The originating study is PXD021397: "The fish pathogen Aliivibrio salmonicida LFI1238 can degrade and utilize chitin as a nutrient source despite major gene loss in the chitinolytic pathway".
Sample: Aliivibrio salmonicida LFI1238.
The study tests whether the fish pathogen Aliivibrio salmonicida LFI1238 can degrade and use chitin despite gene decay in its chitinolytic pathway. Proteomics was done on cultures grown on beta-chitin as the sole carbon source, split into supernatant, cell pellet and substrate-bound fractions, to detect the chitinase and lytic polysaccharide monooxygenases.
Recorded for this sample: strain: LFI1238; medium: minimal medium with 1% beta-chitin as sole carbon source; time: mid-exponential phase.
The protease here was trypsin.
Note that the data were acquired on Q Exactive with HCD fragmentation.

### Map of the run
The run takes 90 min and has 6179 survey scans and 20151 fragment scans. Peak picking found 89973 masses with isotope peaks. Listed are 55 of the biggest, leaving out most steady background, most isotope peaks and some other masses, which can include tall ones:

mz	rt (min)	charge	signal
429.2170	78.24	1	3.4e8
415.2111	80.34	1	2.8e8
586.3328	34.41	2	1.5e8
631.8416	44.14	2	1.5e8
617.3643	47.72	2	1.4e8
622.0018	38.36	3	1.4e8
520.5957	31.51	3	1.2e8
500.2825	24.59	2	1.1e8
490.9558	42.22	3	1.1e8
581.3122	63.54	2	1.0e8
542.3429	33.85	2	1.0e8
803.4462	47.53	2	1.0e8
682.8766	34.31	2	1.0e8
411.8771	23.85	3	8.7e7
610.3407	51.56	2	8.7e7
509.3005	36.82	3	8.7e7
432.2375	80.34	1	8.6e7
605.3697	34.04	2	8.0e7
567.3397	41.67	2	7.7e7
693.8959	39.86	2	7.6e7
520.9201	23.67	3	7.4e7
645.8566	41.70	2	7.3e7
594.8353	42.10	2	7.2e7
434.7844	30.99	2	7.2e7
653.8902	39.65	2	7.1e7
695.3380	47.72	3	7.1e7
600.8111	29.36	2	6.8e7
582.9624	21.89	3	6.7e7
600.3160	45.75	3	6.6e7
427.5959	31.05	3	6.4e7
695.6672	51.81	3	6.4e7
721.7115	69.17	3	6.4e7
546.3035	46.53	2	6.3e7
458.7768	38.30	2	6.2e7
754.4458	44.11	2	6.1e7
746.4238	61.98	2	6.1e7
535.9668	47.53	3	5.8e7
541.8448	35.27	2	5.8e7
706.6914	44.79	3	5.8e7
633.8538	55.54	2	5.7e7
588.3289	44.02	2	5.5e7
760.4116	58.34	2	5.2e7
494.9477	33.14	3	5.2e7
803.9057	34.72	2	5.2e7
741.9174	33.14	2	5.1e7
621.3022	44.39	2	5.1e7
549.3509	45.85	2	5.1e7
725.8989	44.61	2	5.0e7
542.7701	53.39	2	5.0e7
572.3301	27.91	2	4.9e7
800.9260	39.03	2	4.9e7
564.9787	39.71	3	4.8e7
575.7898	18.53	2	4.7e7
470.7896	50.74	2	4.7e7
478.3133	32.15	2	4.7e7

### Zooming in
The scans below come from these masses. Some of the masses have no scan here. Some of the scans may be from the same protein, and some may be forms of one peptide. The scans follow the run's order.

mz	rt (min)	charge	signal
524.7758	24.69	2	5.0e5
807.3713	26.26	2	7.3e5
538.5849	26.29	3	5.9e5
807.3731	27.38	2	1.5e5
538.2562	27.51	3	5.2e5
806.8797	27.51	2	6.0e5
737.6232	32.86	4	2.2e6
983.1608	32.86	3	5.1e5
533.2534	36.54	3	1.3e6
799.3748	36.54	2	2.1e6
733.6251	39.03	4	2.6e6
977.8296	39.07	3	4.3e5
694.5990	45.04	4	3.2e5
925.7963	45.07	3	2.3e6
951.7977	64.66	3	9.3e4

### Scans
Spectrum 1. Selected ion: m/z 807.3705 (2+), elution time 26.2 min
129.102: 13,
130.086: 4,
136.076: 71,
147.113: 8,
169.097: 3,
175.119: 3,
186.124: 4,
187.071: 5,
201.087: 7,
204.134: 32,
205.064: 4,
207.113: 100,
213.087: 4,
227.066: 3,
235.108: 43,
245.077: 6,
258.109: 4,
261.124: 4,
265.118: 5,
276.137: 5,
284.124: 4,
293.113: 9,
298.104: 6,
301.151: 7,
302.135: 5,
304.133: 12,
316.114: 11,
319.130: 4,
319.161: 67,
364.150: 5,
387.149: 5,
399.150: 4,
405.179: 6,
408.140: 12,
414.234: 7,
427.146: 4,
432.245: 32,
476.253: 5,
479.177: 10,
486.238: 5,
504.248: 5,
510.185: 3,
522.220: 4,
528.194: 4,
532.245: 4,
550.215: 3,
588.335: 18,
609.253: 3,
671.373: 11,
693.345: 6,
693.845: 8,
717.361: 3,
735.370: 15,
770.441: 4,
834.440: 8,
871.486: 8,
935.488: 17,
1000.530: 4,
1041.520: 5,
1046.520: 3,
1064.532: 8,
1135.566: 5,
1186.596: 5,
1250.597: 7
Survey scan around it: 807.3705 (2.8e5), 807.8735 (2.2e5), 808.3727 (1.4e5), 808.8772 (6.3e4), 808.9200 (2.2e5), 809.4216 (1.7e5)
Ion assignments: {"y1": 147.113, "y2": 204.134, "y3": 319.161, "y4": 432.245, "y6": 588.335, "y7": 735.370, "y8": 834.440, "y9": 935.488, "y10": 1064.532, "y11": 1135.566, "y12": 1250.597, "b2": 235.108, "b3": 364.150, "b4": 479.177, "b5": 550.215, "y1-H2O": 129.102, "y1-NH3": 130.086, "y2-H2O": 186.124, "y3-H2O": 301.151, "y3-NH3": 302.135, "y4-H2O": 414.234, "y7-CH4SO": 671.373, "y8-CH4SO": 770.441, "y9-CH4SO": 871.486, "y10-CH4SO": 1000.530, "y10-H2O": 1046.520, "y12-CH4SO": 1186.596, "a2": 207.113, "a5": 522.220, "internal DA": 187.071, "internal AE": 201.087, "internal M[Oxidation]G": 205.064, "internal ED-H2O": 227.066, "internal ED": 245.077, "internal YE-CO": 265.118, "internal YE": 293.113, "internal EDA-H2O": 298.104, "internal VM[Oxidation]G": 304.133, "internal EDA": 316.114, "internal TVM[Oxidation]G": 405.179, "internal YED": 408.140, "imm(Y)": 136.076}
Ranking:
  AYEDAETVM[Oxidation]GVIN[Deamidated]GK	99%
From: 30S ribosomal protein S1 (rpsA, B6EIY0)

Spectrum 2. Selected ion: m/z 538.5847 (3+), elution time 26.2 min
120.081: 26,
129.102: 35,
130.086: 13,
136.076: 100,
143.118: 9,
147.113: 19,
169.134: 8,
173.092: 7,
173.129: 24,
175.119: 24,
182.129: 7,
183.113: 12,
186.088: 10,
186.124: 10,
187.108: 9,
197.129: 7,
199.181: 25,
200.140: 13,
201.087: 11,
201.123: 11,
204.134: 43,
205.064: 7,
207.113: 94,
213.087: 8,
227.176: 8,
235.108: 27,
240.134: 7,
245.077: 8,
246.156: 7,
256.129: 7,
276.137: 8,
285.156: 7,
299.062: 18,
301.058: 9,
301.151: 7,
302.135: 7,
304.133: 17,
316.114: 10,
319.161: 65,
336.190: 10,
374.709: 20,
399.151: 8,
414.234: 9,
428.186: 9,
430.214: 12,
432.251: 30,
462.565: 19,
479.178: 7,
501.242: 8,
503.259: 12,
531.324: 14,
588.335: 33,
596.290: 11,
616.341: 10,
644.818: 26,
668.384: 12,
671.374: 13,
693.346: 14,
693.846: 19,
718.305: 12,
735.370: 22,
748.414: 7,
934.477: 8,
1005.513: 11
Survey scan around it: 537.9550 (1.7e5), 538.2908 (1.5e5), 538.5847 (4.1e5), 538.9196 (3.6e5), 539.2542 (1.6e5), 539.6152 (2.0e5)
The same neutral mass as scan 1, at another charge and at about the same time. Shared peaks include that scan's b2, b4, y1, y2, y3, y6 and y7.
Ion assignments: {"y1": 147.113, "y2": 204.134, "y3": 319.161, "y6": 588.335, "y7": 735.370, "b2": 235.108, "b4": 479.178, "y1-H2O": 129.102, "y1-NH3": 130.086, "y2-H2O": 186.124, "y2-NH3": 187.108, "y3-H2O": 301.151, "y3-NH3": 302.135, "y4-H2O": 414.234, "y7-CH4SO": 671.374, "a2": 207.113, "internal AE-CO": 173.092, "internal TV-CO": 173.129, "internal TV-H2O": 183.113, "internal AE": 201.087, "internal TV": 201.123, "internal M[Oxidation]G": 205.064, "internal ED": 245.077, "internal VM[Oxidation]G": 304.133, "internal EDA": 316.114, "imm(Y)": 136.076}
Ranking:
  AYEDAETVM[Oxidation]GVIN[Deamidated]GK	99%
From: 30S ribosomal protein S1 (rpsA, B6EIY0)

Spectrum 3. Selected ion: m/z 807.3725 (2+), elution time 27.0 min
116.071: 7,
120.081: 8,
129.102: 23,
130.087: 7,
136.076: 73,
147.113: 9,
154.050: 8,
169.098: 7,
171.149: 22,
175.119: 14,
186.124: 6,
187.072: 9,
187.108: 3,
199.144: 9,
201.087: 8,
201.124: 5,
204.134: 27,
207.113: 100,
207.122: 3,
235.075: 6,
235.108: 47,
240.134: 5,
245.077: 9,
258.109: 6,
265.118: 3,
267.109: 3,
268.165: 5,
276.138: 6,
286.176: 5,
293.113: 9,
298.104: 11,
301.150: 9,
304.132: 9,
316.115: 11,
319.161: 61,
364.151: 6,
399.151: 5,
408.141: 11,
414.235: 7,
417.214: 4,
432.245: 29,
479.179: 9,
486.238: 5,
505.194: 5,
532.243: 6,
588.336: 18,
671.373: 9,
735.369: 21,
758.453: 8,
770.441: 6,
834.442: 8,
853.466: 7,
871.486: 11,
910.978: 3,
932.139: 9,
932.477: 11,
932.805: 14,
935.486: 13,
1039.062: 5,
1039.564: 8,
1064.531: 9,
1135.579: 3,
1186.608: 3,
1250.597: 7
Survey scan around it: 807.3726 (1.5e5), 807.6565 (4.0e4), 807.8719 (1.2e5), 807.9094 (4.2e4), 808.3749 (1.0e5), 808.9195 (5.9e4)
Same neutral mass as scan 2, in a different charge state. The peaks in common include scan 2's b2, b4, y1, y2, y3, y6 and y7.
Ion assignments: {"y1": 147.113, "y2": 204.134, "y3": 319.161, "y4": 432.245, "y6": 588.336, "y7": 735.369, "y8": 834.442, "y9": 935.486, "y10": 1064.531, "y11": 1135.579, "y12": 1250.597, "b2": 235.108, "b3": 364.151, "b4": 479.179, "y1-H2O": 129.102, "y1-NH3": 130.087, "y2-H2O": 186.124, "y2-NH3": 187.108, "y3-H2O": 301.150, "y4-H2O": 414.235, "y7-CH4SO": 671.373, "y8-CH4SO": 770.441, "y9-CH4SO": 871.486, "a2": 207.113, "internal DA": 187.072, "internal AE": 201.087, "internal TV": 201.124, "internal ED": 245.077, "internal YE-CO": 265.118, "internal YE": 293.113, "internal EDA-H2O": 298.104, "internal VM[Oxidation]G": 304.132, "internal EDA": 316.115, "internal YED": 408.141, "internal M[Oxidation]GVI": 417.214, "imm(Y)": 136.076}
Ranking:
  AYEDAETVM[Oxidation]GVIN[Deamidated]GK	99%
From: 30S ribosomal protein S1 (rpsA, B6EIY0)

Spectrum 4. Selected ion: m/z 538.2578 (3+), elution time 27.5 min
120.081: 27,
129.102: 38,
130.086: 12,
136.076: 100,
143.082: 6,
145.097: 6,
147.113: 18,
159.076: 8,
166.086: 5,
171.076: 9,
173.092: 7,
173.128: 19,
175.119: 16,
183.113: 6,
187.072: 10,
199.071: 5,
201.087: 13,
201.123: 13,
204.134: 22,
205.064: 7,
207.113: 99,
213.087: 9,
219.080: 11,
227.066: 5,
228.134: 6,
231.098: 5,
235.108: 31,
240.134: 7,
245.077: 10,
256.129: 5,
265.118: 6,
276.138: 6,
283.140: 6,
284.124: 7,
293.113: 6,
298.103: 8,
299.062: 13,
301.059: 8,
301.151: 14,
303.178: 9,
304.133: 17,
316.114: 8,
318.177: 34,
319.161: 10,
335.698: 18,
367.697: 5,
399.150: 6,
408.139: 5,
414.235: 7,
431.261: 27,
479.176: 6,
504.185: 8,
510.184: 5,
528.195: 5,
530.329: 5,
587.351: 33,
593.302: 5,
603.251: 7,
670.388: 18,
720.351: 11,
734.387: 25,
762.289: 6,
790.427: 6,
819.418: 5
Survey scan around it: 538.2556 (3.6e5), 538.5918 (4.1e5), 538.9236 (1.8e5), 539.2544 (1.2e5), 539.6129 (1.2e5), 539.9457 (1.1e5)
Relative to scan 1, the neutral mass is about 0.97 Da lighter. Recurring here: that scan's b2, b4, y1 and y2. Moved by the same mass: scan 1's y3 to 318.177, y4 to 431.261, y6 to 587.351, y7 to 734.387.
Ion assignments: {"y1": 147.113, "y2": 204.134, "y3": 318.177, "y4": 431.261, "y5": 530.329, "y6": 587.351, "y7": 734.387, "y7^2": 367.697, "b2": 235.108, "b4": 479.176, "y1-H2O": 129.102, "y1-NH3": 130.086, "y3-NH3": 301.151, "y4-NH3": 414.235, "y7-CH4SO": 670.388, "y7-CH4SO^2": 335.698, "b7-H2O": 762.289, "a2": 207.113, "internal DA-CO": 159.076, "internal AE-CO": 173.092, "internal TV-CO": 173.128, "internal TV-H2O": 183.113, "internal DA": 187.072, "internal AE": 201.087, "internal TV": 201.123, "internal M[Oxidation]G": 205.064, "internal ET-H2O": 213.087, "internal ED-H2O": 227.066, "internal IN": 228.134, "internal ET": 231.098, "internal ED": 245.077, "internal YE-CO": 265.118, "internal YE": 293.113, "internal EDA-H2O": 298.103, "internal VM[Oxidation]G": 304.133, "internal EDA": 316.114, "internal YED": 408.139, "imm(Y)": 136.076}
Ranking:
  AYEDAETVM[Oxidation]GVINGK	99%
From: 30S ribosomal protein S1 (rpsA, B6EIY0)

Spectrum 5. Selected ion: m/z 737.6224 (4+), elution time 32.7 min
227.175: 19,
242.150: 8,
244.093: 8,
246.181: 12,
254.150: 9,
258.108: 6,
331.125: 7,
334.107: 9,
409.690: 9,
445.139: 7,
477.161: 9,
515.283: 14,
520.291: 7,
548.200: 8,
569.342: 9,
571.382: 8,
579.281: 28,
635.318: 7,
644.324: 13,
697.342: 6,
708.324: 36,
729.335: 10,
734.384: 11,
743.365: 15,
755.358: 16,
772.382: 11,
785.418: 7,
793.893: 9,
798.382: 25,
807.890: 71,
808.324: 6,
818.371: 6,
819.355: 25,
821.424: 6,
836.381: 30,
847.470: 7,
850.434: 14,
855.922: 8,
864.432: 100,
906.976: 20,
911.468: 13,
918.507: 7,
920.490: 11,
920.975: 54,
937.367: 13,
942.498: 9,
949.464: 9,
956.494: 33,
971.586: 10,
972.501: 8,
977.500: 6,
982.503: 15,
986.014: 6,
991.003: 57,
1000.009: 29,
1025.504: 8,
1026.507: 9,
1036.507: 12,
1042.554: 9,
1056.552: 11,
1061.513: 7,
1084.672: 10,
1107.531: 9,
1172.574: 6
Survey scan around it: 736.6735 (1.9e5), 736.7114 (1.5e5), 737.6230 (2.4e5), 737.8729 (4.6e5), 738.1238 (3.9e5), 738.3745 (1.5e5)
Ion assignments: {"y2": 246.181, "y5": 579.281, "y6": 708.324, "y7": 836.381, "y8": 949.464, "y9": 1036.507, "y10": 1107.531, "b5": 569.342, "b7": 785.418, "b13^2": 743.365, "b14^2": 807.890, "b15^2": 864.432, "b16^2": 920.975, "b17^2": 956.494, "b18^2": 1000.009, "b19^2": 1056.552, "y5-CH4SO": 515.283, "y6-CH4SO": 644.324, "y7-CH4SO": 772.382, "y7-H2O": 818.371, "y7-NH3": 819.355, "y7-H2O^2": 409.690, "y9-CH4SO": 972.501, "b15-NH3^2": 855.922, "b18-H2O^2": 991.003, "internal LL": 227.175, "internal LQ": 242.150, "internal EN": 244.093, "internal QE": 258.108, "internal SEN": 331.125, "internal EGM[Oxidation]": 334.107}
Ranking:
  RAVIESENSVERDELLASLQEGM[Oxidation]EVK	90%
From: 30S ribosomal protein S1 (rpsA, B6EIY0)
Another precursor seems to contribute: VFIDHENGIFVEDC[Carbamidomethyl]AEASR [z=3] - y7 808.324, y8 937.367, b9 1025.504, b10 1172.574

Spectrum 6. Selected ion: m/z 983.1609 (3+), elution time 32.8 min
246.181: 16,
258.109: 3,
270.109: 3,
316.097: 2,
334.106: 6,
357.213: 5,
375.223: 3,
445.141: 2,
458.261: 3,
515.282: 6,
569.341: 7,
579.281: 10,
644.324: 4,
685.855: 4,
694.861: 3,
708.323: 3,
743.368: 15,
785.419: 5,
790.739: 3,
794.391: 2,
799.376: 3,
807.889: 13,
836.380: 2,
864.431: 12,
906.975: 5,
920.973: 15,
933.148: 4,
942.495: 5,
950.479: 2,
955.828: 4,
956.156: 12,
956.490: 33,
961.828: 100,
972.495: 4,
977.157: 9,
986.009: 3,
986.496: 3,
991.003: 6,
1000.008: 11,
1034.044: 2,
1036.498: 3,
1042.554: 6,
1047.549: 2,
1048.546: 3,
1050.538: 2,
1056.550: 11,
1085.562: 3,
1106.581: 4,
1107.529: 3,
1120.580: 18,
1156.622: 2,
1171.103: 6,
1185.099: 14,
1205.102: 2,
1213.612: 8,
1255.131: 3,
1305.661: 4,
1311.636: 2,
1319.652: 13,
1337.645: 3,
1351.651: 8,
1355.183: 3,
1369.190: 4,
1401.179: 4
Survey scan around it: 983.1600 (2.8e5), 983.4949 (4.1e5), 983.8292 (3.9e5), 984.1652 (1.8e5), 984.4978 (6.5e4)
The same neutral mass as scan 5, at another charge and at about the same time. Shared peaks include scan 5's b18^2, b19^2, y2, y5, y6, y7, y9 and y10.
Ion assignments: {"y2": 246.181, "y3": 375.223, "y5": 579.281, "y6": 708.323, "y7": 836.380, "y9": 1036.498, "y10": 1107.529, "b5": 569.341, "b7": 785.419, "b9": 986.496, "b10": 1085.562, "b12^2": 685.855, "b13^2": 743.368, "b14^2": 807.889, "b15^2": 864.431, "b16^2": 920.973, "b17^2": 956.490, "b18^2": 1000.008, "b19^2": 1056.550, "b20^2": 1120.580, "b21^2": 1185.099, "b22^2": 1213.612, "b24^2": 1351.651, "b25^2": 1401.179, "y3-H2O": 357.213, "y4-CH4SO": 458.261, "y5-CH4SO": 515.282, "y6-CH4SO": 644.324, "y11-CH4SO": 1156.622, "y17-H2O^2": 972.495, "b14-NH3^2": 799.376, "b18-H2O^2": 991.003, "b19-H2O^2": 1047.549, "b22-NH3^2": 1205.102, "prec-CH4SO^3": 961.828, "prec-H2O^3": 977.157, "internal QE": 258.109, "internal EGM[Oxidation]-H2O": 316.097, "internal EGM[Oxidation]": 334.106}
Ranking:
  RAVIESENSVERDELLASLQEGM[Oxidation]EVK	99%
From: 30S ribosomal protein S1 (rpsA, B6EIY0)

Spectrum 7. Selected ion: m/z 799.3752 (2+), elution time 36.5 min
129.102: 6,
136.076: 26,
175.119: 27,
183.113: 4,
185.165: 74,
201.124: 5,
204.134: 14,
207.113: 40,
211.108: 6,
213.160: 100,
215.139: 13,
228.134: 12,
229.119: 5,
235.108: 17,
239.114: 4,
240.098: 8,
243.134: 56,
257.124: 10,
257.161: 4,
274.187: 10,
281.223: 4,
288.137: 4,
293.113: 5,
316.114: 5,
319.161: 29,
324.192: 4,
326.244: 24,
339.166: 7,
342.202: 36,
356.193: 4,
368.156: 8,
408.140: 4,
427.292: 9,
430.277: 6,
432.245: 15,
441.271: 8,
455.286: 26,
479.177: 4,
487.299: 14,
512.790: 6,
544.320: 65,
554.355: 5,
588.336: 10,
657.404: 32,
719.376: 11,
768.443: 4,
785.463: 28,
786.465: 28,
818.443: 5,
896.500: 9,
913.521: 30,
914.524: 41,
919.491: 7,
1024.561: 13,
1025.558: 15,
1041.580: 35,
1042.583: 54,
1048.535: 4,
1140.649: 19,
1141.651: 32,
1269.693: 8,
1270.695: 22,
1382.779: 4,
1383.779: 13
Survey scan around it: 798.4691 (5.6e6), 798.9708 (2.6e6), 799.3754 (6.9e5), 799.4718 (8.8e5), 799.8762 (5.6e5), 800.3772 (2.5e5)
Compared with scan 1, this peptide measures about 15.99 Da lighter. Shared peaks include scan 1's b2, b4, y2, y3, y4 and y6. Shifted by that mass: that scan's y7 to 719.376, y8 to 818.443, y9 to 919.491, y10 to 1048.535.
Ion assignments: {"y2": 204.134, "y3": 319.161, "y4": 432.245, "y6": 588.336, "y7": 719.376, "y8": 818.443, "y9": 919.491, "y10": 1048.535, "b2": 235.108, "b4": 479.177, "y1-H2O": 129.102, "a2": 207.113, "imm(Y)": 136.076}
Ranking:
  AYEDAETVMGVIN[Deamidated]GK	99%
From: 30S ribosomal protein S1 (rpsA, B6EIY0)

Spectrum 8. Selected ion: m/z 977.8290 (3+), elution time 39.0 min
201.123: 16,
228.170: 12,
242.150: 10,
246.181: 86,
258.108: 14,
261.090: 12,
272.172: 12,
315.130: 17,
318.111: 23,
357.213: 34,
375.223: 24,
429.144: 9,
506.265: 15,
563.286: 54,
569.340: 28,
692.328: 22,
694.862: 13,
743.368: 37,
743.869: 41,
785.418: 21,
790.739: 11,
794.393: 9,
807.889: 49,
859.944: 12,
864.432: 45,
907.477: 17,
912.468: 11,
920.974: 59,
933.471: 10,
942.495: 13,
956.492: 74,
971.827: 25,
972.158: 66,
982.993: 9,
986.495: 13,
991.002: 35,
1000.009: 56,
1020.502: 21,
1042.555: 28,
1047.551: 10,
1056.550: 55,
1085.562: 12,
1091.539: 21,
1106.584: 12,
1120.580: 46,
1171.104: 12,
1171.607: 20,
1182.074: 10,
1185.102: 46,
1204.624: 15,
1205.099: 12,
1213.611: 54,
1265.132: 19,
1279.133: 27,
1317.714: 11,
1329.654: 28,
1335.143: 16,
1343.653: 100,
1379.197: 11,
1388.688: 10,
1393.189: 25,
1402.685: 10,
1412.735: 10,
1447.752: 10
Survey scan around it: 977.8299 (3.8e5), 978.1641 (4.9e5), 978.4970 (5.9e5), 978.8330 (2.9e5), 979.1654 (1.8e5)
Against scan 5, the neutral mass is about 16.00 Da lighter. Recurring here: that scan's b13^2, b14^2, b15^2, b16^2, b17^2, b18^2, b19^2 and y2. Shifted by that mass: that scan's y5 to 563.286, y6 to 692.328, y8 to 933.471, y9 to 1020.502, y10 to 1091.539.
Ion assignments: {"y2": 246.181, "y3": 375.223, "y4": 506.265, "y5": 563.286, "y6": 692.328, "y8": 933.471, "y9": 1020.502, "y10": 1091.539, "y11": 1204.624, "y12": 1317.714, "y21^2": 1182.074, "b5": 569.340, "b7": 785.418, "b9": 986.495, "b10": 1085.562, "b13^2": 743.368, "b14^2": 807.889, "b15^2": 864.432, "b16^2": 920.974, "b17^2": 956.492, "b18^2": 1000.009, "b19^2": 1056.550, "b20^2": 1120.580, "b21^2": 1185.102, "b22^2": 1213.611, "b23^2": 1279.133, "b24^2": 1343.653, "b25^2": 1393.189, "y2-H2O": 228.170, "y3-H2O": 357.213, "b16-NH3^2": 912.468, "b18-H2O^2": 991.002, "b19-H2O^2": 1047.551, "b22-NH3^2": 1205.099, "b24-NH3^2": 1335.143, "prec-H2O^3": 971.827, "prec-NH3^3": 972.158, "internal SL": 201.123, "internal LQ": 242.150, "internal QE": 258.108, "internal ME": 261.090, "internal QEG": 315.130, "internal EGM": 318.111, "b13^2+i": 743.869}
Ranking:
  RAVIESENSVERDELLASLQEGMEVK	99%
From: 30S ribosomal protein S1 (rpsA, B6EIY0)

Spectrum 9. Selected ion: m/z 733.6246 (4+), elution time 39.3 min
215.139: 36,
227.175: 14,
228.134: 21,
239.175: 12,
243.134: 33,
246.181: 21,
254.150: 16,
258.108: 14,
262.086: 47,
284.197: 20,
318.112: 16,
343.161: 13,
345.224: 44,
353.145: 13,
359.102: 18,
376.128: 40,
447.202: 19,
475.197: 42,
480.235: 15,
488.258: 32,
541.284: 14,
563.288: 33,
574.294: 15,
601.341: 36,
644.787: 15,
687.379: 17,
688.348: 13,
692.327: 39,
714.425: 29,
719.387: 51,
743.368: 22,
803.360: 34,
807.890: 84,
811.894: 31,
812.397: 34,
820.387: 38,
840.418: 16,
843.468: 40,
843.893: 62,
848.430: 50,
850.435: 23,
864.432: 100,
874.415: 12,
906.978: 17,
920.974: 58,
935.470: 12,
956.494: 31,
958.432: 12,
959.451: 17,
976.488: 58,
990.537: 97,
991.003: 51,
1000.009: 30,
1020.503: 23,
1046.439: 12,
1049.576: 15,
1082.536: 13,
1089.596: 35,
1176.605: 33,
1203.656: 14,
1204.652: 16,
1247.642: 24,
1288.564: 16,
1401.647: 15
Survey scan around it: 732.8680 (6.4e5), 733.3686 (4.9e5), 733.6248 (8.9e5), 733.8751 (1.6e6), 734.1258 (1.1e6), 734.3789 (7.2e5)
Same neutral mass as scan 8, in a different charge state and at about the same time. Recurring here: that scan's b15^2, b16^2, b17^2, b18^2, y2, y5, y6 and y9.
Ion assignments: {"y2": 246.181, "y5": 563.288, "y6": 692.327, "y7": 820.387, "y9": 1020.503, "b13^2": 743.368, "b14^2": 807.890, "b15^2": 864.432, "b16^2": 920.974, "b17^2": 956.494, "b18^2": 1000.009, "y4-H2O": 488.258, "y7-NH3": 803.360, "y15-H2O^2": 850.435, "b18-H2O^2": 991.003, "internal AVI": 284.197, "internal EGM": 318.112}
Ranking:
  RAVIESENSVERDELLASLQEGMEVK	90%
From: 30S ribosomal protein S1 (rpsA, B6EIY0)
Another precursor seems to contribute: M[Oxidation]NNVFEIINQAR [z=2] - b2 262.086, b3 376.128, b4 475.197, y5 601.341, y6 714.425, y7 843.468, y8 990.537, y10 1203.656

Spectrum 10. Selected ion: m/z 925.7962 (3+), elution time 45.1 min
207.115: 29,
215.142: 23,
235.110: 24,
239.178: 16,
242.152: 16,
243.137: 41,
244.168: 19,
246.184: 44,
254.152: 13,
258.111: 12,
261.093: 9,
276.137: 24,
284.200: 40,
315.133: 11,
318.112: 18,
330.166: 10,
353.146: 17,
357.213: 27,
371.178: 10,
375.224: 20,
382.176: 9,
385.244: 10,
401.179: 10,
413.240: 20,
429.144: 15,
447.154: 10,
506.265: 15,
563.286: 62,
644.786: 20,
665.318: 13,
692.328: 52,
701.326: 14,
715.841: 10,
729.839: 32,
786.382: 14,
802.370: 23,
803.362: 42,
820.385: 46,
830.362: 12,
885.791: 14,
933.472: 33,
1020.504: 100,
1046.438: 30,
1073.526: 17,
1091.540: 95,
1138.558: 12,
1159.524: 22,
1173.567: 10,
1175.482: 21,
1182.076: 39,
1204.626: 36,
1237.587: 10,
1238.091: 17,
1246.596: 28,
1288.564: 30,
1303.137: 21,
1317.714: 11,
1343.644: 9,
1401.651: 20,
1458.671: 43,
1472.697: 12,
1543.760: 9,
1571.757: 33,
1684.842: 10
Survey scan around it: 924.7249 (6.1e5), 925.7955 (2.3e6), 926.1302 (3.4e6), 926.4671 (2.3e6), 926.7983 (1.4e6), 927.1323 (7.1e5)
Relative to scan 8, this peptide measures about 156.10 Da lighter. The peaks in common include that scan's y5, y6, y8, y9, y10, y11, y12 and y21^2. Shifted by that mass, divided by the ion's charge: scan 8's b5 to 413.240 (b4 here), b13^2 to 665.318 (b12^2 here), b14^2 to 729.839 (b13^2 here), b15^2 to 786.382 (b14^2 here).
Ion assignments: {"y2": 246.184, "y3": 375.224, "y4": 506.265, "y5": 563.286, "y6": 692.328, "y7": 820.385, "y8": 933.472, "y9": 1020.504, "y10": 1091.540, "y11": 1204.626, "y12": 1317.714, "y20^2": 1138.558, "y21^2": 1182.076, "y22^2": 1246.596, "y23^2": 1303.137, "b3": 284.200, "b4": 413.240, "b12^2": 665.318, "b13": 1458.671, "b13^2": 729.839, "b14": 1571.757, "b14^2": 786.382, "b15": 1684.842, "y3-H2O": 357.213, "y7-H2O": 802.370, "y7-NH3": 803.362, "y10-H2O": 1073.526, "y14-H2O": 1543.760, "y21-NH3^2": 1173.567, "y22-H2O^2": 1237.587, "y22-NH3^2": 1238.091, "a4": 385.244, "internal LQ": 242.152, "internal IE": 243.137, "internal QE": 258.111, "internal ME": 261.093, "internal EGM": 318.112, "internal IES": 330.166, "internal ERD": 401.179, "internal EGME": 447.154}
Ranking:
  AVIESENSVERDELLASLQEGMEVK	99%
From: 30S ribosomal protein S1 (rpsA, B6EIY0)

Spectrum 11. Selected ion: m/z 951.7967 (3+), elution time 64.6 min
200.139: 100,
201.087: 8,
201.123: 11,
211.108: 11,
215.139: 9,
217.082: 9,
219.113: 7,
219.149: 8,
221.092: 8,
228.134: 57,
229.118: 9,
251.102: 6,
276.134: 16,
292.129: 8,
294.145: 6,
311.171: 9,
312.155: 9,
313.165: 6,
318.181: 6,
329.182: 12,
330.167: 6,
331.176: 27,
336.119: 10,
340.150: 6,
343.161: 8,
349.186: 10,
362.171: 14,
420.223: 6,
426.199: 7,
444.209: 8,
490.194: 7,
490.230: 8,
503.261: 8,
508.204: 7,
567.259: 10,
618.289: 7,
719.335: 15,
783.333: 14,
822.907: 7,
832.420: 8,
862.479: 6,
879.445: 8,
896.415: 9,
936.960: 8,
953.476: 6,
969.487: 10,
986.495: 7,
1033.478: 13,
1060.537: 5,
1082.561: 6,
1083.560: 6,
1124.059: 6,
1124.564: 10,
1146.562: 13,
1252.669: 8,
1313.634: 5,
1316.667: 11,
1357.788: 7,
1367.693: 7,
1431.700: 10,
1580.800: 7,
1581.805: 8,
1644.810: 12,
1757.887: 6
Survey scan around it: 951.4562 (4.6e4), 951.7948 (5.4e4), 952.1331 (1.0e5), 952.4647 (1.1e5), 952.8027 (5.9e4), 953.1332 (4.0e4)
Ion assignments: {"y2": 349.186, "y3": 420.223, "y4": 567.259, "y6": 783.333, "y7": 896.415, "y8": 1033.478, "y9": 1146.562, "y11": 1316.667, "y12": 1431.700, "y15": 1644.810, "y15^2": 822.907, "y16": 1757.887, "y16^2": 879.445, "y17^2": 936.960, "y18^2": 986.495, "y21^2": 1124.059, "y24^2": 1313.634, "b2": 228.134, "b3": 329.182, "b4": 444.209, "y2-H2O": 331.176, "y4-CH4SO": 503.261, "y5-CH4SO": 618.289, "y6-CH4SO": 719.335, "y7-CH4SO": 832.420, "y9-CH4SO": 1082.561, "y11-CH4SO": 1252.669, "y12-CH4SO": 1367.693, "y15-CH4SO": 1580.800, "b2-NH3": 211.108, "b3-H2O": 311.171, "b3-NH3": 312.155, "b4-H2O": 426.199, "a2": 200.139, "internal DL-CO": 201.123, "internal LT": 215.139, "internal TD": 217.082, "internal AF": 219.113, "internal YG": 221.092, "internal DL": 229.118, "internal GAF": 276.134, "internal YGA": 292.129, "internal AFV": 318.181, "internal LTD": 330.167, "internal DYG": 336.119, "internal DLGG": 343.161, "internal FVD": 362.171, "y9-CH4SO+i": 1083.560, "y21^2+i": 1124.564, "y15-CH4SO+i": 1581.805}
Ranking:
  NLTDYGAFVDLGGVDGLLHITDM[Oxidation]AW[Oxidation]K	75%
From: 30S ribosomal protein S1 (rpsA, B6EIY0), if the peptide is right

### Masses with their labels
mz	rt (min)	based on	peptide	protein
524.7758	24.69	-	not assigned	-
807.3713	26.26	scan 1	AYEDAETVM[Oxidation]GVIN[Deamidated]GK	rpsA
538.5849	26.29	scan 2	AYEDAETVM[Oxidation]GVIN[Deamidated]GK	rpsA
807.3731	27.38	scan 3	AYEDAETVM[Oxidation]GVIN[Deamidated]GK	rpsA
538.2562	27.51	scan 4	AYEDAETVM[Oxidation]GVINGK	rpsA
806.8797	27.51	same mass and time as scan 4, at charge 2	AYEDAETVM[Oxidation]GVINGK	rpsA
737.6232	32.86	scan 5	RAVIESENSVERDELLASLQEGM[Oxidation]EVK	rpsA
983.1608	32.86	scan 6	RAVIESENSVERDELLASLQEGM[Oxidation]EVK	rpsA
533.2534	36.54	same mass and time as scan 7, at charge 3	AYEDAETVMGVIN[Deamidated]GK	rpsA
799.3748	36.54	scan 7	AYEDAETVMGVIN[Deamidated]GK	rpsA
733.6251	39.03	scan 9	RAVIESENSVERDELLASLQEGMEVK	rpsA
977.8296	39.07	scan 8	RAVIESENSVERDELLASLQEGMEVK	rpsA
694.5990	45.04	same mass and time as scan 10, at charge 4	AVIESENSVERDELLASLQEGMEVK	rpsA
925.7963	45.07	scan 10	AVIESENSVERDELLASLQEGMEVK	rpsA
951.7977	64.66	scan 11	NLTDYGAFVDLGGVDGLLHITDM[Oxidation]AW[Oxidation]K (uncertain)	rpsA, if the peptide is right

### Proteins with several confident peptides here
- Scans 1, 2, 3, 4, 5, 6, 7, 8, 9 and 10: 3 peptides of 30S ribosomal protein S1 (rpsA, B6EIY0). These scans cover residues 101-115 and 171-196 of its 557 residues. Scan 11 may belong here too.